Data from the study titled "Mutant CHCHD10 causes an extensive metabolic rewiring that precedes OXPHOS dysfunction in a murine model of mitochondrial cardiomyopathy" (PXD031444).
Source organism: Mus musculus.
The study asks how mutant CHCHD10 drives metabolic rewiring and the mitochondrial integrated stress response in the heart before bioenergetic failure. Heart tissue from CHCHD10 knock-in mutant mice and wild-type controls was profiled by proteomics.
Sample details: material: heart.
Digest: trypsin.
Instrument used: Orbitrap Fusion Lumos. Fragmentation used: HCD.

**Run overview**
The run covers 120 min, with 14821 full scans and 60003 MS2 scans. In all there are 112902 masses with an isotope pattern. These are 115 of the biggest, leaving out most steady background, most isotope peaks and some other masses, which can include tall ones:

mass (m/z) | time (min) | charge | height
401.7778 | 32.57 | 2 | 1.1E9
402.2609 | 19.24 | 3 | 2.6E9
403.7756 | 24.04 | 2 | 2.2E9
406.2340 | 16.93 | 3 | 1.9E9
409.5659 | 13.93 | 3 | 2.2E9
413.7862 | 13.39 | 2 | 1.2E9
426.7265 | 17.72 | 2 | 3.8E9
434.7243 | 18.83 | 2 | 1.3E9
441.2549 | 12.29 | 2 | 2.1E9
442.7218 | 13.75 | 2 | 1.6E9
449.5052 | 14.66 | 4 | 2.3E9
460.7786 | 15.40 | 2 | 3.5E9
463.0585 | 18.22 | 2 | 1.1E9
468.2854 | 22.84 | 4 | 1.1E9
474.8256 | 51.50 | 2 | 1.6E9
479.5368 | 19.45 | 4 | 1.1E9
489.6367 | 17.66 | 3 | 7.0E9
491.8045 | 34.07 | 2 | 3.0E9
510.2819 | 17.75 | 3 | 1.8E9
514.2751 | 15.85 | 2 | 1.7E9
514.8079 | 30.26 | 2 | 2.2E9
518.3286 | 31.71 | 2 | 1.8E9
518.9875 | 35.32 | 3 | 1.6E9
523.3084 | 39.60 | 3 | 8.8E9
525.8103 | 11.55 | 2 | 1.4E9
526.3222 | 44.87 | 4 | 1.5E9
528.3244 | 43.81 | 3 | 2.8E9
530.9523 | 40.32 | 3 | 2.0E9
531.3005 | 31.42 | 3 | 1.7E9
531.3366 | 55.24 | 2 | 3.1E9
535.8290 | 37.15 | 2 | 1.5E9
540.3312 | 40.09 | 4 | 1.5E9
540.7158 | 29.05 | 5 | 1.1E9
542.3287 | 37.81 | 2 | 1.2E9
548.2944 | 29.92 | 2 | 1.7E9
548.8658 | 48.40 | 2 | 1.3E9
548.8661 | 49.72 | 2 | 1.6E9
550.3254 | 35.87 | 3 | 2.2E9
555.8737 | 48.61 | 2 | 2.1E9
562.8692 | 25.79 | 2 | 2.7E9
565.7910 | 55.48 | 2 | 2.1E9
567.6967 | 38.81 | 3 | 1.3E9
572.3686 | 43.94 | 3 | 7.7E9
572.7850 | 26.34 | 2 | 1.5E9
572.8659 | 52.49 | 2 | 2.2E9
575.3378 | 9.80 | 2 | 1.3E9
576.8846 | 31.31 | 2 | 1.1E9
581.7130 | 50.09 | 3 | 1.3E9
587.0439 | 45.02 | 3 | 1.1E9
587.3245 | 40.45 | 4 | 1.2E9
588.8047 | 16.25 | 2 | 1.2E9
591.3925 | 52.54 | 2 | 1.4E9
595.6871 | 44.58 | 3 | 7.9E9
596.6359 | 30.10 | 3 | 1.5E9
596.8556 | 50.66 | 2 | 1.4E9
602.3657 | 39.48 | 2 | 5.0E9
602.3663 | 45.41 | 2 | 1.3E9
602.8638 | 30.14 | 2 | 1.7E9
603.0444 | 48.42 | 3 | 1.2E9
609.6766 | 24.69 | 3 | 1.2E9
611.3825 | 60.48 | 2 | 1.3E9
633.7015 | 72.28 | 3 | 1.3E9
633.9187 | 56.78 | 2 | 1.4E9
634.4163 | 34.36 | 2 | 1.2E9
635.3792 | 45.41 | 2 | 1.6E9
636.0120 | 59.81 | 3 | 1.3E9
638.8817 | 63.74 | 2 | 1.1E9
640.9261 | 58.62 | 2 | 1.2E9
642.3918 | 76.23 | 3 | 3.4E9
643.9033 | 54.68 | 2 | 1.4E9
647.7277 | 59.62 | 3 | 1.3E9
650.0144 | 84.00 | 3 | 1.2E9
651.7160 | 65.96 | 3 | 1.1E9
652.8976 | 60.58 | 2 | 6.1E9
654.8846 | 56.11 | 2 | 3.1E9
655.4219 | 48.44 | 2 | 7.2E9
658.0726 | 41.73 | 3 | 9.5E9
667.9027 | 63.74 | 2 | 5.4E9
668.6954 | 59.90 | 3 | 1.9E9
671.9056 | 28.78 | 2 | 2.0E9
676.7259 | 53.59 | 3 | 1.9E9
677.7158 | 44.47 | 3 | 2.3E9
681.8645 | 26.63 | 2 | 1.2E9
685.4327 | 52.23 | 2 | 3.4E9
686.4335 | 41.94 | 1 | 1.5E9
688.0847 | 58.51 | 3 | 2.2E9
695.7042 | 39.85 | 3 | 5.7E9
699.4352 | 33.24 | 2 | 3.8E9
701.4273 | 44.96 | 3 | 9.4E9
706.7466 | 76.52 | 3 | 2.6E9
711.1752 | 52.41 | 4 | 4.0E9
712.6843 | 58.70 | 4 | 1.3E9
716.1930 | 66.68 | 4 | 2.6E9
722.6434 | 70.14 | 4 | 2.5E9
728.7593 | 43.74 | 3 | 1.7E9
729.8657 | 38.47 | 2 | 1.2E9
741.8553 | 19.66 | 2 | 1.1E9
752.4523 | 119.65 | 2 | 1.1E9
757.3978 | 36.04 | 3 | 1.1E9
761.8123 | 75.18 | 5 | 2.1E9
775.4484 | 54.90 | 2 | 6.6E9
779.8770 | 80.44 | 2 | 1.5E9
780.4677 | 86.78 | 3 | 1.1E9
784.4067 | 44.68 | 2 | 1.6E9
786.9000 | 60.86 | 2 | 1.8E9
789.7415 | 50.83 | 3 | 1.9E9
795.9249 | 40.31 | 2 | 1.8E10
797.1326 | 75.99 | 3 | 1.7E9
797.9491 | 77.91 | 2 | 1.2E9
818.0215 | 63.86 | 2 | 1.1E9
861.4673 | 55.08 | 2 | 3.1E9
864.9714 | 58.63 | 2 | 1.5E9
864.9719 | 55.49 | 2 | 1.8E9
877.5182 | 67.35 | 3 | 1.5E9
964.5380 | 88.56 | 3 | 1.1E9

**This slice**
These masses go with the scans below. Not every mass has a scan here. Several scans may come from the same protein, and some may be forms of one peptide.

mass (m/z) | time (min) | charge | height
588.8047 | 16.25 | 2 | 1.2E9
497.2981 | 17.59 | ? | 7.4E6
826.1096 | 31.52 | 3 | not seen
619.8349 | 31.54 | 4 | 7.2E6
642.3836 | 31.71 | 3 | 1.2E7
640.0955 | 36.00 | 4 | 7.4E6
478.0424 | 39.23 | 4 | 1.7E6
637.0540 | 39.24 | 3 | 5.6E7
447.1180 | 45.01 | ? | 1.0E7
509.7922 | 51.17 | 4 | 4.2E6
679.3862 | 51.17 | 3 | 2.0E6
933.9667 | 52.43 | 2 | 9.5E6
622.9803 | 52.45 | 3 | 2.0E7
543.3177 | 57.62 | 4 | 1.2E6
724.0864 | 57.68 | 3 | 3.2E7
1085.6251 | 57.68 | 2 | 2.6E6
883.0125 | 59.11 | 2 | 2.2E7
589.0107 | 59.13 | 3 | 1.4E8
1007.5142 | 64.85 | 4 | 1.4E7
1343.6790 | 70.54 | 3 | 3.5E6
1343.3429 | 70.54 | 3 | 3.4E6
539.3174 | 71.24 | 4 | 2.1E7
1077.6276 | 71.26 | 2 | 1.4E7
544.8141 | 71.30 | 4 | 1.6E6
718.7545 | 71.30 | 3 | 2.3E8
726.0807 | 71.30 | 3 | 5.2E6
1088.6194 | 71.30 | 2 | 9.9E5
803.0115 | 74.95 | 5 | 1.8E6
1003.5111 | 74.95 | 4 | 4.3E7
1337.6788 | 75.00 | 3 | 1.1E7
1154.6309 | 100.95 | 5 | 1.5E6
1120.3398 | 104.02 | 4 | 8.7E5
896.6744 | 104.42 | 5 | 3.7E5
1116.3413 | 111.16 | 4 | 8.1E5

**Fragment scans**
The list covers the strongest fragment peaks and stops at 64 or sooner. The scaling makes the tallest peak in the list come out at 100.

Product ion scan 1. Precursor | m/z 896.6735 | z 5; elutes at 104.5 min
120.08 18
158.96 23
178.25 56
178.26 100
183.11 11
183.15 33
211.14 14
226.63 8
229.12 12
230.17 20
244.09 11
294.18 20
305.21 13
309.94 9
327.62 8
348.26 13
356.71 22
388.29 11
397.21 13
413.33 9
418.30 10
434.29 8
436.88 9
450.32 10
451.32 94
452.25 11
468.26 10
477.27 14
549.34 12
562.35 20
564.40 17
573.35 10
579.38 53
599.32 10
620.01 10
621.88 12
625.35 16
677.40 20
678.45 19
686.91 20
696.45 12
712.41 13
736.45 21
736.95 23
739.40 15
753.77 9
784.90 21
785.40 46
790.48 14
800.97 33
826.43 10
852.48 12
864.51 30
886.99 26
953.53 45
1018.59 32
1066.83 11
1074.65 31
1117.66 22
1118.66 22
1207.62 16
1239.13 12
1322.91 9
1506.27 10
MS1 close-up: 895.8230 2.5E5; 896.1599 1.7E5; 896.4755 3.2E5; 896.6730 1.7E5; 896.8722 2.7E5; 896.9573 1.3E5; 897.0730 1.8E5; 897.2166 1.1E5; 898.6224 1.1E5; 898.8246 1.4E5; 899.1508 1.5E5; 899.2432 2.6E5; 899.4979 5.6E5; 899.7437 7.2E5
Candidate: (tmtpro)-M(ox)FILDK(tmtpro)VEGDTC(cam)SLNEFSITGSTYAPIGEVQK(tmtpro) at M+1, probability 0.90
Source protein: Sarcoplasmic/endoplasmic reticulum calcium ATPase 2 (Atp2a2, O55143)
Ions assigned:
451.32: y1
579.38: y2
678.45: y3
864.51: y5
1074.65: y7
573.35: y8++
452.25: b1
599.32: b2
712.41: b3
686.91: b6++
736.45: b7++
800.97: b8++
886.99: b10++
1239.13: b16++
434.29: y1-NH3
562.35: y2-NH3
397.21: internal-PIGE
120.08: immonium F
305.21: intact tag
736.95: b7++ iso1

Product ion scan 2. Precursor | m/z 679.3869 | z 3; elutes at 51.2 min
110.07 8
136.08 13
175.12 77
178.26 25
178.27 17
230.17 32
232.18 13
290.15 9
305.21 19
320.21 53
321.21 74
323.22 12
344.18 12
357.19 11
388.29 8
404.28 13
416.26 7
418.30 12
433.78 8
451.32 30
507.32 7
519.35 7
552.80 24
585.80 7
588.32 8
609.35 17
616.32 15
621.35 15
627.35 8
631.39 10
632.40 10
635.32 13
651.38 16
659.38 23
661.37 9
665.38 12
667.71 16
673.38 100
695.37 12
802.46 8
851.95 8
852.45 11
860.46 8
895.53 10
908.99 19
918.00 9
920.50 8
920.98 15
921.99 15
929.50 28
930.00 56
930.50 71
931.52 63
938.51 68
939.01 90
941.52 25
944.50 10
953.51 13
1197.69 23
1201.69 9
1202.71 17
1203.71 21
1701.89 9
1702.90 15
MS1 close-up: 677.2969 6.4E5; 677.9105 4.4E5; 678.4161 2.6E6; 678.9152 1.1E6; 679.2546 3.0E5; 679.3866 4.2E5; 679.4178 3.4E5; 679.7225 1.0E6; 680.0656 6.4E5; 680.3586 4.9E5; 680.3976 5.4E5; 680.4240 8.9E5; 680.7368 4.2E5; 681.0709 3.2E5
Candidate: (tmtpro)-K(tmtpro)EFTLEFSRDR, probability 0.90
Source protein: Sarcoplasmic/endoplasmic reticulum calcium ATPase 2 (Atp2a2, O55143) (or a close relative)
Ions assigned:
175.12: y1
290.15: y2
585.80: y9++
433.78: b2++
507.32: b3++
931.52: b10++
673.38: precursor-H2O+++
305.21: intact tag

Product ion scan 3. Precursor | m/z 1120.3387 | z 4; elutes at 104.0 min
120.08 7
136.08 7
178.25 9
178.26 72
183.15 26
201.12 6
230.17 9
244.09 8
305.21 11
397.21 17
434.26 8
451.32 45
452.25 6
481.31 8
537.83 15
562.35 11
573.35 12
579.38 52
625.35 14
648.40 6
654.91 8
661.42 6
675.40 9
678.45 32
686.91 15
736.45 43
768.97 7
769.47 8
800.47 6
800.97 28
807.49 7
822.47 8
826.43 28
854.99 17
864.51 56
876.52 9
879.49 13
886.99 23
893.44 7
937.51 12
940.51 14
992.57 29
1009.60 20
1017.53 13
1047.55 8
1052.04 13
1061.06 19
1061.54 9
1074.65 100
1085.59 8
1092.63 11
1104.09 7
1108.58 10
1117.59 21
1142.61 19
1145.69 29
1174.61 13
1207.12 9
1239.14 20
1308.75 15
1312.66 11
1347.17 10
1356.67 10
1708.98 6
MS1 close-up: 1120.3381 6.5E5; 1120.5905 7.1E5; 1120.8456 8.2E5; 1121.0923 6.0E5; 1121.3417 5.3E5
Candidate: (tmtpro)-M(ox)FILDK(tmtpro)VEGDTC(cam)SLNEFSITGSTYAPIGEVQK(tmtpro), probability 0.99
Source protein: Sarcoplasmic/endoplasmic reticulum calcium ATPase 2 (Atp2a2, O55143)
Ions assigned:
451.32: y1
579.38: y2
678.45: y3
807.49: y4
864.51: y5
1074.65: y7
537.83: y7++
1145.69: y8
573.35: y8++
1308.75: y9
452.25: b1
940.51: b5
686.91: b6++
736.45: b7++
800.97: b8++
886.99: b10++
937.51: b11++
1017.53: b12++
1061.06: b13++
1117.59: b14++
1174.61: b15++
1239.14: b16++
1312.66: b17++
562.35: y2-NH3
661.42: y3-NH3
648.40: b3-CH4SO
876.52: b5-CH4SO
1708.98: b10-CH4SO
1052.04: b13-H2O++
1108.58: b14-H2O++
1347.17: b18-H2O++
201.12: internal-SL
244.09: internal-NE
397.21: internal-PIGE
120.08: immonium F
136.08: immonium Y
305.21: intact tag

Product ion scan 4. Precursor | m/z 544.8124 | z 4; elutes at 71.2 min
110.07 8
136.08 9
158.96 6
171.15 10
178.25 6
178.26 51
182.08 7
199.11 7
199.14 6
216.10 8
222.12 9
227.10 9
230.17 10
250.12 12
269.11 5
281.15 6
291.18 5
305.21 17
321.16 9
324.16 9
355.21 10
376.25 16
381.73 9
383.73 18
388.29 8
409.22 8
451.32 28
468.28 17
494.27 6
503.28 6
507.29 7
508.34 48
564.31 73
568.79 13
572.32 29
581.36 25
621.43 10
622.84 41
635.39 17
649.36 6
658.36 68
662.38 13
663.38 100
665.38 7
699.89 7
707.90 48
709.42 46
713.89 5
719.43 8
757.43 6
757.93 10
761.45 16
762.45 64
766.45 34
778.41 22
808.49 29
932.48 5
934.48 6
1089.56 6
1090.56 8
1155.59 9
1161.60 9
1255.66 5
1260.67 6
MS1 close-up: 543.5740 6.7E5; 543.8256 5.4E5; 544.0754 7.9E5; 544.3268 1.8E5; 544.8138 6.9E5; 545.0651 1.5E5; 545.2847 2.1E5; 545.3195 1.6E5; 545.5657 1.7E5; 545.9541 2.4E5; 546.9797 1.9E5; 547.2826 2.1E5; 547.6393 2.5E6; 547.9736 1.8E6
Candidate: (tmtpro)-AMGVVVATGVNTEIGK(tmtpro) + a sodium ion in place of a proton (+21.982 Da) (site open), probability 0.90
Source protein: Sarcoplasmic/endoplasmic reticulum calcium ATPase 2 (Atp2a2, O55143)
Ions assigned:
451.32: y1
508.34: y2
621.43: y3
494.27: y6++
572.32: y8++
622.84: y9++
658.36: y10++
707.90: y11++
757.43: y12++
376.25: b1
507.29: b2
564.31: b3
663.38: b4
762.45: b5
649.36: y10-H2O++
635.39: a4
171.15: internal-VV-CO
199.14: internal-VV
216.10: internal-NT
305.21: intact tag
757.93: y12++ iso1

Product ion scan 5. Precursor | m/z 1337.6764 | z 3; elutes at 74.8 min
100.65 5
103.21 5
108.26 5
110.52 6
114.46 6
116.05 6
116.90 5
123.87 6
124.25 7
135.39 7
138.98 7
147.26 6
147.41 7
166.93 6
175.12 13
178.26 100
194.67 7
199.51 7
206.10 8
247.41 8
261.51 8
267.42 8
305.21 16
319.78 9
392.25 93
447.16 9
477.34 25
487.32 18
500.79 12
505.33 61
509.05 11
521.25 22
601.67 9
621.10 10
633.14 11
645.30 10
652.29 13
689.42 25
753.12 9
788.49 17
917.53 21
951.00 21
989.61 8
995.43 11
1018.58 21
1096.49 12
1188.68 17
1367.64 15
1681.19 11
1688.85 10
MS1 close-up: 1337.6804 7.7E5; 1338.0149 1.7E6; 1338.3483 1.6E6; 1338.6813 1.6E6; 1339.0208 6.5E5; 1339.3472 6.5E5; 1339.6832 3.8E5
Candidate: (tmtpro)-SLPSVETLGC(cam)TSVIC(cam)SDK(tmtpro)TGTLTTNQMSVC(cam)R, probability 0.90
Source protein: Sarcoplasmic/endoplasmic reticulum calcium ATPase 2 (Atp2a2, O55143) (or a close relative)
Ions assigned:
175.12: y1
521.25: y4
652.29: y5
1096.49: y9
1367.64: y12
951.00: y14++
392.25: b1
505.33: b2
689.42: b4
788.49: b5
917.53: b6
1018.58: b7
1188.68: b9
487.32: b2-H2O
477.34: a2
305.21: intact tag

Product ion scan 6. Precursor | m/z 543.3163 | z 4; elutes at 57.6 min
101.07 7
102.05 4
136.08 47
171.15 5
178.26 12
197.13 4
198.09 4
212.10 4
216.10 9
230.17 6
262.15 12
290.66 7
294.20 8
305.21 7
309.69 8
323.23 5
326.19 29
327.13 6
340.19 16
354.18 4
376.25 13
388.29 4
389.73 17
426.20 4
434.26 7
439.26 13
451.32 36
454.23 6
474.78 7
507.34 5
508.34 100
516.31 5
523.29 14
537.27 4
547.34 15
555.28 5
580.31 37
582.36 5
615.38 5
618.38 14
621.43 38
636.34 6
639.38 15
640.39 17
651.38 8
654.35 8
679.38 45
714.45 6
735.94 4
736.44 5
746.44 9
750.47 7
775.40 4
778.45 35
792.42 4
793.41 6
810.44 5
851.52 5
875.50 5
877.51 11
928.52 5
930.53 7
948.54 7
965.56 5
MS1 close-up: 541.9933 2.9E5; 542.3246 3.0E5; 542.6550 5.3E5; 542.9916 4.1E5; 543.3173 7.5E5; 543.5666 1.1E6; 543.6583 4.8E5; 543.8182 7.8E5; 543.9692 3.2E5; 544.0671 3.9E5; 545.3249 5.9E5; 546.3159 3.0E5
Compared with scan 4, this peptide measures about 5.98 Da lighter. Recurring here: scan 4's b1, y1, y2 and y3.
Candidate: (tmtpro)-AM(ox)GVVVATGVNTEIGK(tmtpro), probability 0.99
Source protein: Sarcoplasmic/endoplasmic reticulum calcium ATPase 2 (Atp2a2, O55143)
Ions assigned:
451.32: y1
508.34: y2
621.43: y3
750.47: y4
851.52: y5
965.56: y6
746.44: y12++
376.25: b1
523.29: b2
580.31: b3
679.38: b4
778.45: b5
877.51: b6
516.31: b3-CH4SO
615.38: b4-CH4SO
714.45: b5-CH4SO
651.38: a4
198.09: internal-NT-H2O
216.10: internal-NT
102.05: immonium E
305.21: intact tag

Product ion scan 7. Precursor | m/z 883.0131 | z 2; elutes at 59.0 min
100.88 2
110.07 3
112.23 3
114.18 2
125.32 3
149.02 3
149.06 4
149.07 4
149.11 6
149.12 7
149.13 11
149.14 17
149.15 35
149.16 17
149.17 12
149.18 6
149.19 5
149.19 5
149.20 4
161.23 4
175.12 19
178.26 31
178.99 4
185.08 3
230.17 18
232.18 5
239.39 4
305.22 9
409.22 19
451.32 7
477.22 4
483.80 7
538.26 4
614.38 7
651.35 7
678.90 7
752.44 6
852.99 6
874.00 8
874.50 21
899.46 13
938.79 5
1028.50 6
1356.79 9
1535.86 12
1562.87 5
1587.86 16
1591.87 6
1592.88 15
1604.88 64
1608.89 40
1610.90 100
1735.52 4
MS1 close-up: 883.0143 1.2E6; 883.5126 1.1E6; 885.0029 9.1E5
Candidate: (tmtpro)-K(tmtpro)EFTLEFSR, probability 0.99
Source protein: Sarcoplasmic/endoplasmic reticulum calcium ATPase 2 (Atp2a2, O55143) (or a close relative)
Ions assigned:
175.12: y1
409.22: y3
538.26: y4
651.35: y5
899.46: y7
1028.50: y8
614.38: b5++
1356.79: b6
678.90: b6++
752.44: b7++
874.00: precursor-H2O++
874.50: precursor-NH3++
305.22: intact tag

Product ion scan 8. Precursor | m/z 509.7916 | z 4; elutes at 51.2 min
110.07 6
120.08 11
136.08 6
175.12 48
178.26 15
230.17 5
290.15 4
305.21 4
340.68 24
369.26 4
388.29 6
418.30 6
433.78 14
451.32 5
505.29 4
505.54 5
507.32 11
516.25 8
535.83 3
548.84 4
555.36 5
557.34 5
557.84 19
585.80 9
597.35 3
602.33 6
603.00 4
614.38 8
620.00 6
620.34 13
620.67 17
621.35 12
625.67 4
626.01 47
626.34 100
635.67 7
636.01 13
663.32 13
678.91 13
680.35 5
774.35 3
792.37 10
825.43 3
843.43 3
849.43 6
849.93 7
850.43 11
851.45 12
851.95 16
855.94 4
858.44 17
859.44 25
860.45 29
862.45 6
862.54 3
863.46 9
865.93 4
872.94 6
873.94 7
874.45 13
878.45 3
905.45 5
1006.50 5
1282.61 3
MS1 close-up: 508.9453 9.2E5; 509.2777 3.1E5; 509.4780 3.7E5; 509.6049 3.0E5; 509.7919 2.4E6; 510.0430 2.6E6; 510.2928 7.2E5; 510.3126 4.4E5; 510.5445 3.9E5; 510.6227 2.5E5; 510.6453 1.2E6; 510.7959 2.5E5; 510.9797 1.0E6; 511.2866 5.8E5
Same neutral mass as scan 2, in a different charge state and at about the same time. Shared peaks include scan 2's b2++, b3++, y1, y2 and y9++.
Candidate: (tmtpro)-K(tmtpro)EFTLEFSRDR, probability 0.99
Source protein: Sarcoplasmic/endoplasmic reticulum calcium ATPase 2 (Atp2a2, O55143) (or a close relative)
Ions assigned:
175.12: y1
290.15: y2
680.35: y5
340.68: y5++
585.80: y9++
369.26: b1++
433.78: b2++
507.32: b3++
557.84: b4++
614.38: b5++
678.91: b6++
621.35: b10+++
516.25: y4-NH3
663.32: y5-NH3
792.37: y6-NH3
905.45: y7-NH3
1006.50: y8-NH3
1282.61: y10-NH3
548.84: b4-H2O++
505.29: precursor-H2O++++
505.54: precursor-NH3++++
120.08: immonium F
305.21: intact tag

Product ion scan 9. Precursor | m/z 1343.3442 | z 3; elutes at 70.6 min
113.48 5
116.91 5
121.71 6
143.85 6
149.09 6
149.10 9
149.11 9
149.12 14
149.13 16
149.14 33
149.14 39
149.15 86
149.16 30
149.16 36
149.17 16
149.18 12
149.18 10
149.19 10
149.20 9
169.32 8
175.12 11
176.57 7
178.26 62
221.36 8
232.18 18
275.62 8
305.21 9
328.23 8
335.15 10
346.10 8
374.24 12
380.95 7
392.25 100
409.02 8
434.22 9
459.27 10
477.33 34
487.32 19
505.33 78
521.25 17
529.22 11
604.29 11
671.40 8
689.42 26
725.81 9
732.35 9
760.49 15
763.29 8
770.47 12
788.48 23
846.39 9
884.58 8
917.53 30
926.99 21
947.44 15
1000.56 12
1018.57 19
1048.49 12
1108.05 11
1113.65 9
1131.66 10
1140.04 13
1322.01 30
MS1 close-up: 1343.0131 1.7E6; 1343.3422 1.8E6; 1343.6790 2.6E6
Candidate: (tmtpro)-SLPSVETLGC(cam)TSVIC(cam)SDK(tmtpro)TGTLTTNQM(ox)SVC(cam)R at M+1, probability 0.90
Source protein: Sarcoplasmic/endoplasmic reticulum calcium ATPase 2 (Atp2a2, O55143) (or a close relative)
Ions assigned:
175.12: y1
335.15: y2
434.22: y3
521.25: y4
1140.04: y17++
392.25: b1
505.33: b2
689.42: b4
788.48: b5
917.53: b6
1018.57: b7
1131.66: b8
732.35: y6-CH4SO
846.39: y7-CH4SO
947.44: y8-CH4SO
1048.49: y9-CH4SO
604.29: y10-H2O++
487.32: b2-H2O
671.40: b4-H2O
770.47: b5-H2O
1000.56: b7-H2O
1113.65: b8-H2O
477.33: a2
760.49: a5
305.21: intact tag

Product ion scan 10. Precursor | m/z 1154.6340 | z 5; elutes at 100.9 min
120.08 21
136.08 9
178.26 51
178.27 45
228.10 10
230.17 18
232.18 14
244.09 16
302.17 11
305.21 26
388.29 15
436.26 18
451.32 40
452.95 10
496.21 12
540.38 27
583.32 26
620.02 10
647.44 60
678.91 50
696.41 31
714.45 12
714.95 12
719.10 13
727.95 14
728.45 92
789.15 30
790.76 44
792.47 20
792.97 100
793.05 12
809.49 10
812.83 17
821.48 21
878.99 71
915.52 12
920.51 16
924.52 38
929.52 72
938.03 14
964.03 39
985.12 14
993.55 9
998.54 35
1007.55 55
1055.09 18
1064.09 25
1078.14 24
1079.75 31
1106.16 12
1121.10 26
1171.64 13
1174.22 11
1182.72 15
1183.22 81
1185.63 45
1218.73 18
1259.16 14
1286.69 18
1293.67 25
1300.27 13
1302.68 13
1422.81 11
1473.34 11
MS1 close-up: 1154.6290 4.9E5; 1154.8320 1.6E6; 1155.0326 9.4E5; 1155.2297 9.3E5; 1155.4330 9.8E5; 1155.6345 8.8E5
Candidate: (tmtpro)-MFILDK(tmtpro)VEGDTC(cam)SLNEFSITGSTYAP(ox)IGEVQK(tmtpro)DDK(tmtpro)PVK(tmtpro), probability 0.90
Source protein: Sarcoplasmic/endoplasmic reticulum calcium ATPase 2 (Atp2a2, O55143)
Ions assigned:
451.32: y1
647.44: y3
1079.75: y4
540.38: y4++
985.12: y9++
1078.14: y11++
719.10: y11+++
436.26: b1
583.32: b2
696.41: b3
809.49: b4
924.52: b5
678.91: b6++
728.45: b7++
792.97: b8++
821.48: b9++
878.99: b10++
929.52: b11++
920.51: b11-H2O++
244.09: internal-NE
302.17: internal-SIT
120.08: immonium F
136.08: immonium Y
305.21: intact tag

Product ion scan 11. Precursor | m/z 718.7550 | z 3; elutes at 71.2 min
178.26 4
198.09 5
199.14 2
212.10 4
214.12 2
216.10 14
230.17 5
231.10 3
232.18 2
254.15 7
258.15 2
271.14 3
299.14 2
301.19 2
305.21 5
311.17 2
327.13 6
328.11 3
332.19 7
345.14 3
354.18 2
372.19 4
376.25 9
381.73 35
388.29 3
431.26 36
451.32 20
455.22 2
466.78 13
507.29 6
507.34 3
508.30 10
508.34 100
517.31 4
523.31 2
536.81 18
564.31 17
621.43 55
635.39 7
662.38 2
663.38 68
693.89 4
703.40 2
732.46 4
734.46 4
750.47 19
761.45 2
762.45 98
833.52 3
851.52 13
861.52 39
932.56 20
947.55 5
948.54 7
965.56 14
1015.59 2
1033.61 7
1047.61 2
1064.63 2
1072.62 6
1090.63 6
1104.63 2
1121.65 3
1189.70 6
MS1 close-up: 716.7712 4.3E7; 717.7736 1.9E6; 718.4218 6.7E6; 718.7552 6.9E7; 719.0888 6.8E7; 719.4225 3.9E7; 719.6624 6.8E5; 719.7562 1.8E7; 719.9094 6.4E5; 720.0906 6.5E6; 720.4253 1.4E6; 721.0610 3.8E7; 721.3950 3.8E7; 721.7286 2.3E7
Against scan 6, this peptide measures about 15.99 Da lighter. The peaks in common include that scan's b1, y1, y2, y3, y4, y5 and y6. Moved by the same mass: that scan's b2 to 507.29, b3 to 564.31, b4 to 663.38, b5 to 762.45, b6 to 861.52.
Candidate: (tmtpro)-AMGVVVATGVNTEIGK(tmtpro), probability 0.99
Source protein: Sarcoplasmic/endoplasmic reticulum calcium ATPase 2 (Atp2a2, O55143)
Ions assigned:
451.32: y1
508.34: y2
621.43: y3
750.47: y4
851.52: y5
965.56: y6
1064.63: y7
1121.65: y8
376.25: b1
507.29: b2
564.31: b3
663.38: b4
762.45: b5
861.52: b6
932.56: b7
1033.61: b8
1090.63: b9
1189.70: b10
732.46: y4-H2O
947.55: y6-H2O
948.54: y6-NH3
1047.61: y7-NH3
1104.63: y8-NH3
1015.59: b8-H2O
1072.62: b9-H2O
635.39: a4
734.46: a5
198.09: internal-NT-H2O
199.14: internal-VV
214.12: internal-VN
216.10: internal-NT
231.10: internal-TE
258.15: internal-TGV
271.14: internal-GVN
327.13: internal-NTE-H2O
345.14: internal-NTE
372.19: internal-TGVN
305.21: intact tag

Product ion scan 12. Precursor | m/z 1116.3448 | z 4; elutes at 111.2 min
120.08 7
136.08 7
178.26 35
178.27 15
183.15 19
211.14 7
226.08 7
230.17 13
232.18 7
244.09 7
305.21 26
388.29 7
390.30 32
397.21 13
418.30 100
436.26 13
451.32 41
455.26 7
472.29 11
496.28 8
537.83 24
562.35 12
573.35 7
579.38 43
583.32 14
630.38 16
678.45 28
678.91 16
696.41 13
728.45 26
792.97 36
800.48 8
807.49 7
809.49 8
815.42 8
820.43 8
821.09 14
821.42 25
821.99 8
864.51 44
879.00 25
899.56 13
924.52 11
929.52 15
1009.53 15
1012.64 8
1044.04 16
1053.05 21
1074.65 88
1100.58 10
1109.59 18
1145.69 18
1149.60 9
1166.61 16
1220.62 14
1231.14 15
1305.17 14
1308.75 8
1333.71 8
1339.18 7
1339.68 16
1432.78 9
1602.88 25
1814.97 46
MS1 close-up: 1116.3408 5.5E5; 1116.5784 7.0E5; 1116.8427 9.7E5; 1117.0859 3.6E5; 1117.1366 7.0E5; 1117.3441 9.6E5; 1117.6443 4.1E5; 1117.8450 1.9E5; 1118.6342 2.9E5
Against scan 3, the neutral mass is about 15.98 Da lighter. Shared peaks include scan 3's y3, y4, y5, y7, y7++, y8, y8++ and y9. Shifted by that mass, divided by the ion's charge: that scan's b5 to 924.52, b6++ to 678.91, b7++ to 728.45, b8++ to 792.97, b10++ to 879.00.
Candidate: (tmtpro)-MFILDK(tmtpro)VEGDTC(cam)SLNEFSITGSTYAPIGEVQK(tmtpro), probability 0.99
Source protein: Sarcoplasmic/endoplasmic reticulum calcium ATPase 2 (Atp2a2, O55143)
Ions assigned:
451.32: y1
579.38: y2
678.45: y3
807.49: y4
864.51: y5
1074.65: y7
537.83: y7++
1145.69: y8
573.35: y8++
1308.75: y9
436.26: b1
583.32: b2
696.41: b3
809.49: b4
924.52: b5
678.91: b6++
728.45: b7++
792.97: b8++
879.00: b10++
929.52: b11++
1009.53: b12++
1053.05: b13++
1109.59: b14++
1166.61: b15++
1231.14: b16++
562.35: y2-NH3
1044.04: b13-H2O++
1100.58: b14-H2O++
1339.18: b18-H2O++
1339.68: b18-NH3++
183.15: internal-PI-CO
211.14: internal-PI
226.08: internal-NE-H2O
244.09: internal-NE
397.21: internal-PIGE
496.28: internal-PIGEV
120.08: immonium F
136.08: immonium Y
305.21: intact tag

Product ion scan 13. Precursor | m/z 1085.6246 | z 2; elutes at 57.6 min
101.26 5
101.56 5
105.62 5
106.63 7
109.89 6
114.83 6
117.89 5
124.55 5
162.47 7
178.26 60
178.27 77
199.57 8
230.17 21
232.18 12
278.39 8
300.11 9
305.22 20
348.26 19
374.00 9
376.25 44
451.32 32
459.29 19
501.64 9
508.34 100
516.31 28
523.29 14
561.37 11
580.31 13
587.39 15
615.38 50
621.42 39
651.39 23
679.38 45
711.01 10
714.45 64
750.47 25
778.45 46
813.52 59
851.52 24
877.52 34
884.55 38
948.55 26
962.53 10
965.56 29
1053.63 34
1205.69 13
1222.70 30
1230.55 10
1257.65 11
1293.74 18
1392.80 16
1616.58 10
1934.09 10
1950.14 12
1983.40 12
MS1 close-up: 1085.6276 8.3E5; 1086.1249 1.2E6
The same neutral mass as scan 6, in a different charge state and at about the same time. Shared peaks include scan 6's b5, b6, y1, y2, y3, y4, y5 and y6.
Candidate: (tmtpro)-AM(ox)GVVVATGVNTEIGK(tmtpro), probability 0.99
Source protein: Sarcoplasmic/endoplasmic reticulum calcium ATPase 2 (Atp2a2, O55143)
Ions assigned:
451.32: y1
508.34: y2
621.42: y3
750.47: y4
851.52: y5
965.56: y6
1222.70: y9
1293.74: y10
1392.80: y11
376.25: b1
523.29: b2
580.31: b3
679.38: b4
778.45: b5
877.52: b6
948.55: b7
1205.69: b10
459.29: b2-CH4SO
516.31: b3-CH4SO
615.38: b4-CH4SO
714.45: b5-CH4SO
813.52: b6-CH4SO
884.55: b7-CH4SO
348.26: a1
651.39: a4
1053.63: precursor-CH4SO++
305.22: intact tag

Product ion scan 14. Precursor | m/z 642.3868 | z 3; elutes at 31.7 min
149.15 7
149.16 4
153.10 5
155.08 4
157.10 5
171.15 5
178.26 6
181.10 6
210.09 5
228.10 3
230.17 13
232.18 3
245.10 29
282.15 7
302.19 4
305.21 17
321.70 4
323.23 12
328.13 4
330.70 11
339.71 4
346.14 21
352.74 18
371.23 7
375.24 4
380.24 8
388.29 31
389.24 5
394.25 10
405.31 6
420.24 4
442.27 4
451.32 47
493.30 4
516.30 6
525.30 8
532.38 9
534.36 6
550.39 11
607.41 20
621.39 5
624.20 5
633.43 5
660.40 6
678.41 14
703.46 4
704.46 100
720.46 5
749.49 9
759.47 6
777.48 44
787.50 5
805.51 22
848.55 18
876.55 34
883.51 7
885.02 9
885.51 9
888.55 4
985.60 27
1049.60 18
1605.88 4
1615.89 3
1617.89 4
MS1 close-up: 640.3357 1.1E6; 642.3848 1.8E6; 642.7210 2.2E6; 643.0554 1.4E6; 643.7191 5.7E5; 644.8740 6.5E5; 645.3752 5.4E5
Candidate: VGSTK(tmtpro)VPM(ox)TPGVK(tmtpro), probability 0.85; VGSTK(tmtpro)VP(ox)MTPGVK(tmtpro), probability 0.10
Source protein: Sarcoplasmic/endoplasmic reticulum calcium ATPase 2 (Atp2a2, O55143)
Ions assigned (best match):
451.32: y1
550.39: y2
607.41: y3
704.46: y4
352.74: y4++
805.51: y5
1049.60: y7
525.30: y7++
157.10: b2
777.48: b5
389.24: b5++
876.55: b6
532.38: y2-H2O
787.50: y5-H2O
394.25: y5-H2O++
888.55: y6-CH4SO
985.60: y7-CH4SO
493.30: y7-CH4SO++
516.30: y7-H2O++
759.47: b5-H2O
380.24: b5-H2O++
749.49: a5
848.55: a6
155.08: internal-PG
245.10: internal-PM(ox)
328.13: internal-PM(ox)T-H2O
346.14: internal-PM(ox)T
534.36: internal-TK(tmtpro)
621.39: internal-STK(tmtpro)
633.43: internal-TK(tmtpro)V
678.41: internal-GSTK(tmtpro)
720.46: internal-STK(tmtpro)V
305.21: intact tag

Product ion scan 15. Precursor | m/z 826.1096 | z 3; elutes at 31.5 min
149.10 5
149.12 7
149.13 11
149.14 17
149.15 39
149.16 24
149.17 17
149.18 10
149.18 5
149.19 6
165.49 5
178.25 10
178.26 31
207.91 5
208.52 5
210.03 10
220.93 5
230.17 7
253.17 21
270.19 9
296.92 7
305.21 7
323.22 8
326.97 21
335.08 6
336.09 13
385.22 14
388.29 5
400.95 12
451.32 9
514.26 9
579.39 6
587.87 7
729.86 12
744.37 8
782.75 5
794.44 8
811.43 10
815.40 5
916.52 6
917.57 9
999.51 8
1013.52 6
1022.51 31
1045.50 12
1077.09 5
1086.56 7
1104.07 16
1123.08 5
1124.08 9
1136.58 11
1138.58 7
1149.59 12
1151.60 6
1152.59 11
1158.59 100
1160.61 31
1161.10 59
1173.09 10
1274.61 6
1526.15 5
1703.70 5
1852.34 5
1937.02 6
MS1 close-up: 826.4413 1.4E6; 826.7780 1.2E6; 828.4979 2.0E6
Candidate: IRDEMVATEQERTPLQQK(tmtpro), probability 0.99
Source protein: Sarcoplasmic/endoplasmic reticulum calcium ATPase 2 (Atp2a2, O55143)
Ions assigned:
451.32: y1
579.39: y2
917.57: y5
587.87: y7++
916.52: y13++
1104.07: y16++
270.19: b2
385.22: b3
514.26: b4
744.37: b6
815.40: b7
1045.50: b9
729.86: b12++
1013.52: b17++
253.17: b2-NH3
305.21: intact tag

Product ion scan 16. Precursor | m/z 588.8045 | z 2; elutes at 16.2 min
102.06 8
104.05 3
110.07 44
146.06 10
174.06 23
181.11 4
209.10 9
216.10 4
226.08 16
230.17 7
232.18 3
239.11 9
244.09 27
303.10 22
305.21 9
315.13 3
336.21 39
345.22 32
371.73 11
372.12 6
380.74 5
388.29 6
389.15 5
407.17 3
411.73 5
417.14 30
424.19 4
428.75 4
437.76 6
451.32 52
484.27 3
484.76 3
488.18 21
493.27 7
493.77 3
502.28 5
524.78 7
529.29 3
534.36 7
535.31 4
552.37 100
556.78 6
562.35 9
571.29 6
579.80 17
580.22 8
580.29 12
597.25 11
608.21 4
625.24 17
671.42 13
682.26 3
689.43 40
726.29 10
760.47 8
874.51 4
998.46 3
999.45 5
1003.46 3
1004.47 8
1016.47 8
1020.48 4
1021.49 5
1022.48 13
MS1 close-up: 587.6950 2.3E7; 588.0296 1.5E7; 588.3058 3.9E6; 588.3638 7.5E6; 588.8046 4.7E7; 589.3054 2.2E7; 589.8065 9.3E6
Candidate: (ac)-MENAHTK(tmtpro), probability 0.99
Source protein: Sarcoplasmic/endoplasmic reticulum calcium ATPase 2 (Atp2a2, O55143)
Ions assigned:
451.32: y1
552.37: y2
689.43: y3
760.47: y4
380.74: y4++
874.51: y5
437.76: y5++
502.28: y6++
174.06: b1
303.10: b2
417.14: b3
488.18: b4
625.24: b5
726.29: b6
534.36: y2-H2O
671.42: y3-H2O
371.73: y4-H2O++
428.75: y5-H2O++
493.27: y6-H2O++
493.77: y6-NH3++
608.21: b5-NH3
146.06: a1
389.15: a3
597.25: a5
579.80: precursor-H2O++
580.29: precursor-NH3++
181.11: internal-AH-CO
209.10: internal-AH
216.10: internal-EN-CO
226.08: internal-EN-H2O
239.11: internal-HT
244.09: internal-EN
315.13: internal-ENA
424.19: internal-NAHT
102.06: immonium E
104.05: immonium M
110.07: immonium H
305.21: intact tag

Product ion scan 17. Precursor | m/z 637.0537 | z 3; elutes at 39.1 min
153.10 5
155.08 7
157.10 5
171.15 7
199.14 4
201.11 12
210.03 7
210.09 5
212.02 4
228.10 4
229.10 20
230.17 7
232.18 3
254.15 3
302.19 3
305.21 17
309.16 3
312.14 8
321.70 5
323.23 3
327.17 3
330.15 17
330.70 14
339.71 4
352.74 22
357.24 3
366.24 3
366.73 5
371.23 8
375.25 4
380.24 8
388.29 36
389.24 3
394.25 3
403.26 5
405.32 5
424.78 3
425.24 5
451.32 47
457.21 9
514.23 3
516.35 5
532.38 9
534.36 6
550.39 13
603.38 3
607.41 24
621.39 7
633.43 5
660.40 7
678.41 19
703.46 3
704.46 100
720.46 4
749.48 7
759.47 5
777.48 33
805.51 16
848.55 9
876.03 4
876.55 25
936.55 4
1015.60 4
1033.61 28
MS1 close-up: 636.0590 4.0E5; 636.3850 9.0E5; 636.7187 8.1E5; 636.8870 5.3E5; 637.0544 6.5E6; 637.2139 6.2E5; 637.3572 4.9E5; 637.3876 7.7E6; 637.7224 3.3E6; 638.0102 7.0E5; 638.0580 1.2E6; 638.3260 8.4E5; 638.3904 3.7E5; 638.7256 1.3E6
Against scan 14, the neutral mass is about 16.00 Da lighter. Shared peaks include that scan's b5++, b6, y1, y2, y3, y4, y4++ and y5. Moved by the same mass: that scan's y7 to 1033.61.
Candidate: VGSTK(tmtpro)VPMTPGVK(tmtpro), probability 0.99
Source protein: Sarcoplasmic/endoplasmic reticulum calcium ATPase 2 (Atp2a2, O55143)
Ions assigned:
451.32: y1
550.39: y2
607.41: y3
704.46: y4
352.74: y4++
805.51: y5
403.26: y5++
936.55: y6
1033.61: y7
157.10: b2
777.48: b5
389.24: b5++
876.55: b6
532.38: y2-H2O
394.25: y5-H2O++
1015.60: y7-H2O
327.17: b4-H2O
759.47: b5-H2O
380.24: b5-H2O++
749.48: a5
848.55: a6
155.08: internal-PG
201.11: internal-PM-CO
229.10: internal-PM
254.15: internal-PGV
312.14: internal-PMT-H2O
330.15: internal-PMT
516.35: internal-TK(tmtpro)-H2O
534.36: internal-TK(tmtpro)
603.38: internal-STK(tmtpro)-H2O
621.39: internal-STK(tmtpro)
633.43: internal-TK(tmtpro)V
678.41: internal-GSTK(tmtpro)
720.46: internal-STK(tmtpro)V
305.21: intact tag

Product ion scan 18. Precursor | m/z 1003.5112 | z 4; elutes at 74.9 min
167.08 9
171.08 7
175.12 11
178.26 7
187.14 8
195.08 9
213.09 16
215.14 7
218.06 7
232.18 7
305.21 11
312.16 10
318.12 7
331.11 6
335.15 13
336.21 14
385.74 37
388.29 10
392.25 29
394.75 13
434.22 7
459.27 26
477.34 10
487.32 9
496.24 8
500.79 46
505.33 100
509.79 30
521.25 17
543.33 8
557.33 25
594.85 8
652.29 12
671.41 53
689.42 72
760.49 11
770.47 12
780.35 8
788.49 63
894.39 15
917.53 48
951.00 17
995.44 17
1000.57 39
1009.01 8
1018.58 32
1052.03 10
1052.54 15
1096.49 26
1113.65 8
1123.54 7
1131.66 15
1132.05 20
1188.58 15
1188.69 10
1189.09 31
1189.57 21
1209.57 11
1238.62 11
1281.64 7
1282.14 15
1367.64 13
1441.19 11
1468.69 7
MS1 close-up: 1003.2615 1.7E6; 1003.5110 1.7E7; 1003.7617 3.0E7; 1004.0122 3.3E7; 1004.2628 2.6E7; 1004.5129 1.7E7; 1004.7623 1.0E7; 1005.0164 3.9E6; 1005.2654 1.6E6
Same neutral mass as scan 5, at another charge and at about the same time. The peaks in common include that scan's b7, b9, y1, y4, y5, y9, y12 and y14++.
Candidate: (tmtpro)-SLPSVETLGC(cam)TSVIC(cam)SDK(tmtpro)TGTLTTNQMSVC(cam)R, probability 0.99
Source protein: Sarcoplasmic/endoplasmic reticulum calcium ATPase 2 (Atp2a2, O55143) (or a close relative)
Ions assigned:
175.12: y1
335.15: y2
434.22: y3
521.25: y4
652.29: y5
780.35: y6
894.39: y7
995.44: y8
1096.49: y9
1209.57: y10
1367.64: y12
1468.69: y13
951.00: y14++
1052.03: y16++
1132.05: y17++
1188.58: y18++
1281.64: y20++
392.25: b1
505.33: b2
689.42: b4
788.49: b5
917.53: b6
1018.58: b7
1131.66: b8
1188.69: b9
318.12: y2-NH3
1123.54: y17-NH3++
487.32: b2-H2O
671.41: b4-H2O
770.47: b5-H2O
1000.57: b7-H2O
1113.65: b8-H2O
477.34: a2
760.49: a5
187.14: internal-TL-CO
215.14: internal-TL
218.06: internal-GC(cam)
305.21: intact tag
1052.54: y16++ iso1
1189.09: y18++ iso1
1282.14: y20++ iso1

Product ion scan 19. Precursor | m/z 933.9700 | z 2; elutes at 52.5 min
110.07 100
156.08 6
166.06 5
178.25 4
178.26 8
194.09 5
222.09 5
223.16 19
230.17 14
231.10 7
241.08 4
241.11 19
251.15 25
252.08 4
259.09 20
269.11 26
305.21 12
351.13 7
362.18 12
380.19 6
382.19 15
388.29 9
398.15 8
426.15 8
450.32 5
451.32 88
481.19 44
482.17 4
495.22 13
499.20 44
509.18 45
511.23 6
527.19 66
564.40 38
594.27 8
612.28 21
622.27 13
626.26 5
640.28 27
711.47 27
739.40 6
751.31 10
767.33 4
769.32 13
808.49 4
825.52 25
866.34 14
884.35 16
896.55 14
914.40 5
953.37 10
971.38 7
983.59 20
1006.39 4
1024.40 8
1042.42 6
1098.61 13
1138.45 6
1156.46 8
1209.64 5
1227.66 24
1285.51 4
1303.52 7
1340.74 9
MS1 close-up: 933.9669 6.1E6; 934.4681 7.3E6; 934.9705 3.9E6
Candidate: EEMHLEDSANFIK(tmtpro), probability 0.99
Source protein: Sarcoplasmic/endoplasmic reticulum calcium ATPase 2 (Atp2a2, O55143)
Ions assigned:
451.32: y1
564.40: y2
711.47: y3
825.52: y4
896.55: y5
983.59: y6
1098.61: y7
1227.66: y8
1340.74: y9
739.40: y10++
259.09: b2
527.19: b4
640.28: b5
769.32: b6
884.35: b7
971.38: b8
1042.42: b9
1156.46: b10
1303.52: b11
808.49: y4-NH3
1209.64: y8-H2O
241.08: b2-H2O
509.18: b4-H2O
622.27: b5-H2O
751.31: b6-H2O
866.34: b7-H2O
953.37: b8-H2O
1024.40: b9-H2O
1138.45: b10-H2O
1285.51: b11-H2O
231.10: a2
499.20: a4
612.28: a5
223.16: internal-HL-CO
241.11: internal-MH-CO
251.15: internal-HL
269.11: internal-MH
362.18: internal-HLE-H2O
380.19: internal-HLE
382.19: internal-MHL
398.15: internal-EMH
495.22: internal-HLED
511.23: internal-EMHL
110.07: immonium H
305.21: intact tag

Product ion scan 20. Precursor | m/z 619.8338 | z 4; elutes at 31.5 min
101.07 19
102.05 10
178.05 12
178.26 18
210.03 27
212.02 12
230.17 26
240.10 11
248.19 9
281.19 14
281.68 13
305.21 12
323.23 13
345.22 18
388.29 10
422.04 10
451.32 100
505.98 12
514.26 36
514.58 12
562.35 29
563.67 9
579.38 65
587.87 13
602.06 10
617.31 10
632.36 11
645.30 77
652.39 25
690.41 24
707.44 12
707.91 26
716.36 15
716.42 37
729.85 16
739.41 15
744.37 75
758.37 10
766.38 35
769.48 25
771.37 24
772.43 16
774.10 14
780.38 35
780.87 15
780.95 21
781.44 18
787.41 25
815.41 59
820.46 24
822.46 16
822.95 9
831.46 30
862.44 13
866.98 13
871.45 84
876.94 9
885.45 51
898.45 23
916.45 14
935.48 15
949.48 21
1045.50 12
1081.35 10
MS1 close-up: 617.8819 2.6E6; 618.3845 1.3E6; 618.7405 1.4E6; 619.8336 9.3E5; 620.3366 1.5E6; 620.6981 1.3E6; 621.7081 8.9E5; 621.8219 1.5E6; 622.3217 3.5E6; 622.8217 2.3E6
Same neutral mass as scan 15, at another charge and at about the same time. The peaks in common include scan 15's b4, b6, b7, b9, b12++, y1, y2 and y7++.
Candidate: IRDEMVATEQERTPLQQK(tmtpro), probability 0.99
Source protein: Sarcoplasmic/endoplasmic reticulum calcium ATPase 2 (Atp2a2, O55143)
Ions assigned:
451.32: y1
579.38: y2
707.44: y3
587.87: y7++
652.39: y8++
716.42: y9++
831.46: y11++
866.98: y12++
514.26: b4
645.30: b5
744.37: b6
815.41: b7
916.45: b8
1045.50: b9
729.85: b12++
780.38: b13++
885.45: b15++
949.48: b16++
562.35: y2-NH3
281.68: y2-NH3++
690.41: y3-NH3
707.91: y9-NH3++
772.43: y10-NH3++
822.46: y11-H2O++
822.95: y11-NH3++
898.45: b8-H2O
771.37: b13-H2O++
876.94: b15-NH3++
617.31: a5
787.41: a7
101.07: immonium Q
102.05: immonium E
305.21: intact tag

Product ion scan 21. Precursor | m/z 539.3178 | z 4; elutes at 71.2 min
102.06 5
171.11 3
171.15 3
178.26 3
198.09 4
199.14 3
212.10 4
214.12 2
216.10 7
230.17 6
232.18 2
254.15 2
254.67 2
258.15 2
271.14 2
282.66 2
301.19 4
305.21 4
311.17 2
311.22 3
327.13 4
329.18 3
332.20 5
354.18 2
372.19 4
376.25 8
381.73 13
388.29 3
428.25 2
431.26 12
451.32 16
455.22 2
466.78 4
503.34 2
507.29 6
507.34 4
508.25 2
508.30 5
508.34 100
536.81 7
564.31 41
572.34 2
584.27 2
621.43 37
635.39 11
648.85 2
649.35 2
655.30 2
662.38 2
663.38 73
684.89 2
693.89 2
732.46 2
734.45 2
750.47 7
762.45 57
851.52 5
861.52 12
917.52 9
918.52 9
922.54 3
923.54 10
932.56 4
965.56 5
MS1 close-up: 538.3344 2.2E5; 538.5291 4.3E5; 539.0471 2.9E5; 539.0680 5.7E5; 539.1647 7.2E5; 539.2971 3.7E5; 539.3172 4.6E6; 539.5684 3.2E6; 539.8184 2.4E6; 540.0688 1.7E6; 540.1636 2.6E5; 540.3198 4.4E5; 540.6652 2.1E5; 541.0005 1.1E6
Same neutral mass as scan 11, at another charge and at about the same time. Shared peaks include that scan's b6, b7, y1, y2, y3, y4, y5 and y6.
Candidate: (tmtpro)-AMGVVVATGVNTEIGK(tmtpro), probability 0.99
Source protein: Sarcoplasmic/endoplasmic reticulum calcium ATPase 2 (Atp2a2, O55143)
Ions assigned:
451.32: y1
508.34: y2
254.67: y2++
621.43: y3
311.22: y3++
750.47: y4
851.52: y5
965.56: y6
376.25: b1
507.29: b2
564.31: b3
663.38: b4
762.45: b5
861.52: b6
932.56: b7
732.46: y4-H2O
635.39: a4
734.45: a5
171.11: internal-VA
171.15: internal-VV-CO
198.09: internal-NT-H2O
199.14: internal-VV
214.12: internal-VN
216.10: internal-NT
258.15: internal-TGV
271.14: internal-GVN
329.18: internal-VATG
372.19: internal-TGVN
102.06: immonium E
305.21: intact tag

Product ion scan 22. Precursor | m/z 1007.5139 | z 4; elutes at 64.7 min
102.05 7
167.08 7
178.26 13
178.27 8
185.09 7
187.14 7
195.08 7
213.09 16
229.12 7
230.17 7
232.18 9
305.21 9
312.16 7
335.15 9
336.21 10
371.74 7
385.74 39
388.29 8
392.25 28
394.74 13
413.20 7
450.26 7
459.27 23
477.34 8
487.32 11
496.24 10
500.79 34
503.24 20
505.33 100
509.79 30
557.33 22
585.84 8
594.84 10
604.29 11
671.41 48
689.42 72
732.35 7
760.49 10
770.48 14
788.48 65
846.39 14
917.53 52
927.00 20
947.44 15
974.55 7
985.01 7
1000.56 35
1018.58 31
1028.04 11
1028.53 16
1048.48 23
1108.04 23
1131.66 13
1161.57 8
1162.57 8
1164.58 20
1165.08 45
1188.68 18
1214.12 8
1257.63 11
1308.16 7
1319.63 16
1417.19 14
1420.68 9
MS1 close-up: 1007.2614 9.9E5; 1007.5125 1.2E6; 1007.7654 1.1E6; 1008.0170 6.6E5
Compared with scan 18, the neutral mass is about 16.01 Da heavier. Shared peaks include that scan's b2, b4, b5, b6, b7, b8, b9 and y2.
Candidate: (tmtpro)-SLPSVETLGC(cam)TSVIC(cam)SDK(tmtpro)TGTLTTNQM(ox)SVC(cam)R, probability 0.90
Source protein: Sarcoplasmic/endoplasmic reticulum calcium ATPase 2 (Atp2a2, O55143) (or a close relative)
Ions assigned:
335.15: y2
392.25: b1
505.33: b2
689.42: b4
788.48: b5
917.53: b6
1018.58: b7
1131.66: b8
1188.68: b9
503.24: y4-H2O
604.29: y5-CH4SO
732.35: y6-CH4SO
846.39: y7-CH4SO
947.44: y8-CH4SO
1048.48: y9-CH4SO
1161.57: y10-CH4SO
1319.63: y12-CH4SO
1420.68: y13-CH4SO
487.32: b2-H2O
671.41: b4-H2O
770.48: b5-H2O
1000.56: b7-H2O
477.34: a2
760.49: a5
167.08: internal-PS-H2O
185.09: internal-PS
229.12: internal-VE
413.20: internal-PSVE
102.05: immonium E
305.21: intact tag
1162.57: y10-CH4SO iso1

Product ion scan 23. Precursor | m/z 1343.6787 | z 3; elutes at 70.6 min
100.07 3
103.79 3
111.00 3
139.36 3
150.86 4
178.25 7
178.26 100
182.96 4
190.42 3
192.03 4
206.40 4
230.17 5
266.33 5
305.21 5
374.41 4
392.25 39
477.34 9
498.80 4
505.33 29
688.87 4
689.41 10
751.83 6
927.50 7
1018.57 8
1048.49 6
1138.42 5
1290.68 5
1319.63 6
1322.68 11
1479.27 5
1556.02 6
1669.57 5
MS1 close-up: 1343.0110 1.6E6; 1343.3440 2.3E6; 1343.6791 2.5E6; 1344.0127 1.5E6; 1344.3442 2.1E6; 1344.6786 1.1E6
Candidate: (tmtpro)-SLPSVETLGC(cam)TSVIC(cam)SDK(tmtpro)TGTLTTNQM(ox)SVC(cam)R at M+2, probability 0.55
Source protein: Sarcoplasmic/endoplasmic reticulum calcium ATPase 2 (Atp2a2, O55143) (or a close relative), if the peptide is right
Ions assigned:
392.25: b1
505.33: b2
689.41: b4
1018.57: b7
1319.63: y12-CH4SO
477.34: a2
305.21: intact tag

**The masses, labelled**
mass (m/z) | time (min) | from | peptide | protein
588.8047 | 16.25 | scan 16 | (ac)-MENAHTK(tmtpro) | Atp2a2
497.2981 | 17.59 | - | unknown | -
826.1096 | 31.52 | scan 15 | IRDEMVATEQERTPLQQK(tmtpro) | Atp2a2
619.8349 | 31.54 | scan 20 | IRDEMVATEQERTPLQQK(tmtpro) | Atp2a2
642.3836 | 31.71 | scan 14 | VGSTK(tmtpro)VPM(ox)TPGVK(tmtpro) (site uncertain) | Atp2a2
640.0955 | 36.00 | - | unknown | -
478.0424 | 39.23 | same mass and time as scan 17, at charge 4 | VGSTK(tmtpro)VPMTPGVK(tmtpro) | Atp2a2
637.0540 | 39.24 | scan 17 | VGSTK(tmtpro)VPMTPGVK(tmtpro) | Atp2a2
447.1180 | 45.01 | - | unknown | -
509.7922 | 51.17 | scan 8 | (tmtpro)-K(tmtpro)EFTLEFSRDR | Atp2a2 (or a close relative)
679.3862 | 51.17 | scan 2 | (tmtpro)-K(tmtpro)EFTLEFSRDR | Atp2a2 (or a close relative)
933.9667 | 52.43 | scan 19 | EEMHLEDSANFIK(tmtpro) | Atp2a2
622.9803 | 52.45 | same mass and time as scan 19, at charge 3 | EEMHLEDSANFIK(tmtpro) | Atp2a2
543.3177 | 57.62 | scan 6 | (tmtpro)-AM(ox)GVVVATGVNTEIGK(tmtpro) | Atp2a2
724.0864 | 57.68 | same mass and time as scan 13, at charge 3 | (tmtpro)-AM(ox)GVVVATGVNTEIGK(tmtpro) | Atp2a2
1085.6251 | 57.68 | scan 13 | (tmtpro)-AM(ox)GVVVATGVNTEIGK(tmtpro) | Atp2a2
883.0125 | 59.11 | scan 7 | (tmtpro)-K(tmtpro)EFTLEFSR | Atp2a2 (or a close relative)
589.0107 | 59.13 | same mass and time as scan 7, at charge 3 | (tmtpro)-K(tmtpro)EFTLEFSR | Atp2a2 (or a close relative)
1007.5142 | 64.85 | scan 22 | (tmtpro)-SLPSVETLGC(cam)TSVIC(cam)SDK(tmtpro)TGTLTTNQM(ox)SVC(cam)R | Atp2a2 (or a close relative)
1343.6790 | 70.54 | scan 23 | (tmtpro)-SLPSVETLGC(cam)TSVIC(cam)SDK(tmtpro)TGTLTTNQM(ox)SVC(cam)R at M+2 (uncertain) | Atp2a2 (or a close relative), if the peptide is right
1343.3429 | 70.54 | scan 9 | (tmtpro)-SLPSVETLGC(cam)TSVIC(cam)SDK(tmtpro)TGTLTTNQM(ox)SVC(cam)R at M+1 | Atp2a2 (or a close relative)
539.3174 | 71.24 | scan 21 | (tmtpro)-AMGVVVATGVNTEIGK(tmtpro) | Atp2a2
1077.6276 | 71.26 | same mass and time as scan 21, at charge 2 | (tmtpro)-AMGVVVATGVNTEIGK(tmtpro) | Atp2a2
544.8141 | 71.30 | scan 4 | (tmtpro)-AMGVVVATGVNTEIGK(tmtpro) and a sodium ion in place of a proton (+21.982 Da), position not fixed by the fragments | Atp2a2
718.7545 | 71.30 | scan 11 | (tmtpro)-AMGVVVATGVNTEIGK(tmtpro) | Atp2a2
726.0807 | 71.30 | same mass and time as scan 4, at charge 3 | (tmtpro)-AMGVVVATGVNTEIGK(tmtpro) with a sodium ion in place of a proton (+21.982 Da) (unlocalised) | Atp2a2
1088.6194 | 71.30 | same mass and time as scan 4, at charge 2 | (tmtpro)-AMGVVVATGVNTEIGK(tmtpro) and a sodium ion in place of a proton (+21.982 Da), position not fixed by the fragments | Atp2a2
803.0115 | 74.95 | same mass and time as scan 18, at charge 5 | (tmtpro)-SLPSVETLGC(cam)TSVIC(cam)SDK(tmtpro)TGTLTTNQMSVC(cam)R | Atp2a2 (or a close relative)
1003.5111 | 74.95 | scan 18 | (tmtpro)-SLPSVETLGC(cam)TSVIC(cam)SDK(tmtpro)TGTLTTNQMSVC(cam)R | Atp2a2 (or a close relative)
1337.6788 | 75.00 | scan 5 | (tmtpro)-SLPSVETLGC(cam)TSVIC(cam)SDK(tmtpro)TGTLTTNQMSVC(cam)R | Atp2a2 (or a close relative)
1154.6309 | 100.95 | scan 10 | (tmtpro)-MFILDK(tmtpro)VEGDTC(cam)SLNEFSITGSTYAP(ox)IGEVQK(tmtpro)DDK(tmtpro)PVK(tmtpro) | Atp2a2
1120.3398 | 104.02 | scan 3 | (tmtpro)-M(ox)FILDK(tmtpro)VEGDTC(cam)SLNEFSITGSTYAPIGEVQK(tmtpro) | Atp2a2
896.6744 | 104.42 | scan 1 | (tmtpro)-M(ox)FILDK(tmtpro)VEGDTC(cam)SLNEFSITGSTYAPIGEVQK(tmtpro) at M+1 | Atp2a2
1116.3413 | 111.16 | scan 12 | (tmtpro)-MFILDK(tmtpro)VEGDTC(cam)SLNEFSITGSTYAPIGEVQK(tmtpro) | Atp2a2

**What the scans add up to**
- Scans 1, 2, 3, 4, 5, 6, 7, 8, 9, 10, 11, 12, 13, 14, 15, 16, 17, 18, 19, 20, 21 and 22: 10 peptides of Sarcoplasmic/endoplasmic reticulum calcium ATPase 2 (Atp2a2, O55143). These scans cover residues 1-7, 219-252, 335-403, 481-491, 529-541 and 573-585 of its 1044 residues. 3 of the peptides could also come from a close relative. Scan 23 may belong here too.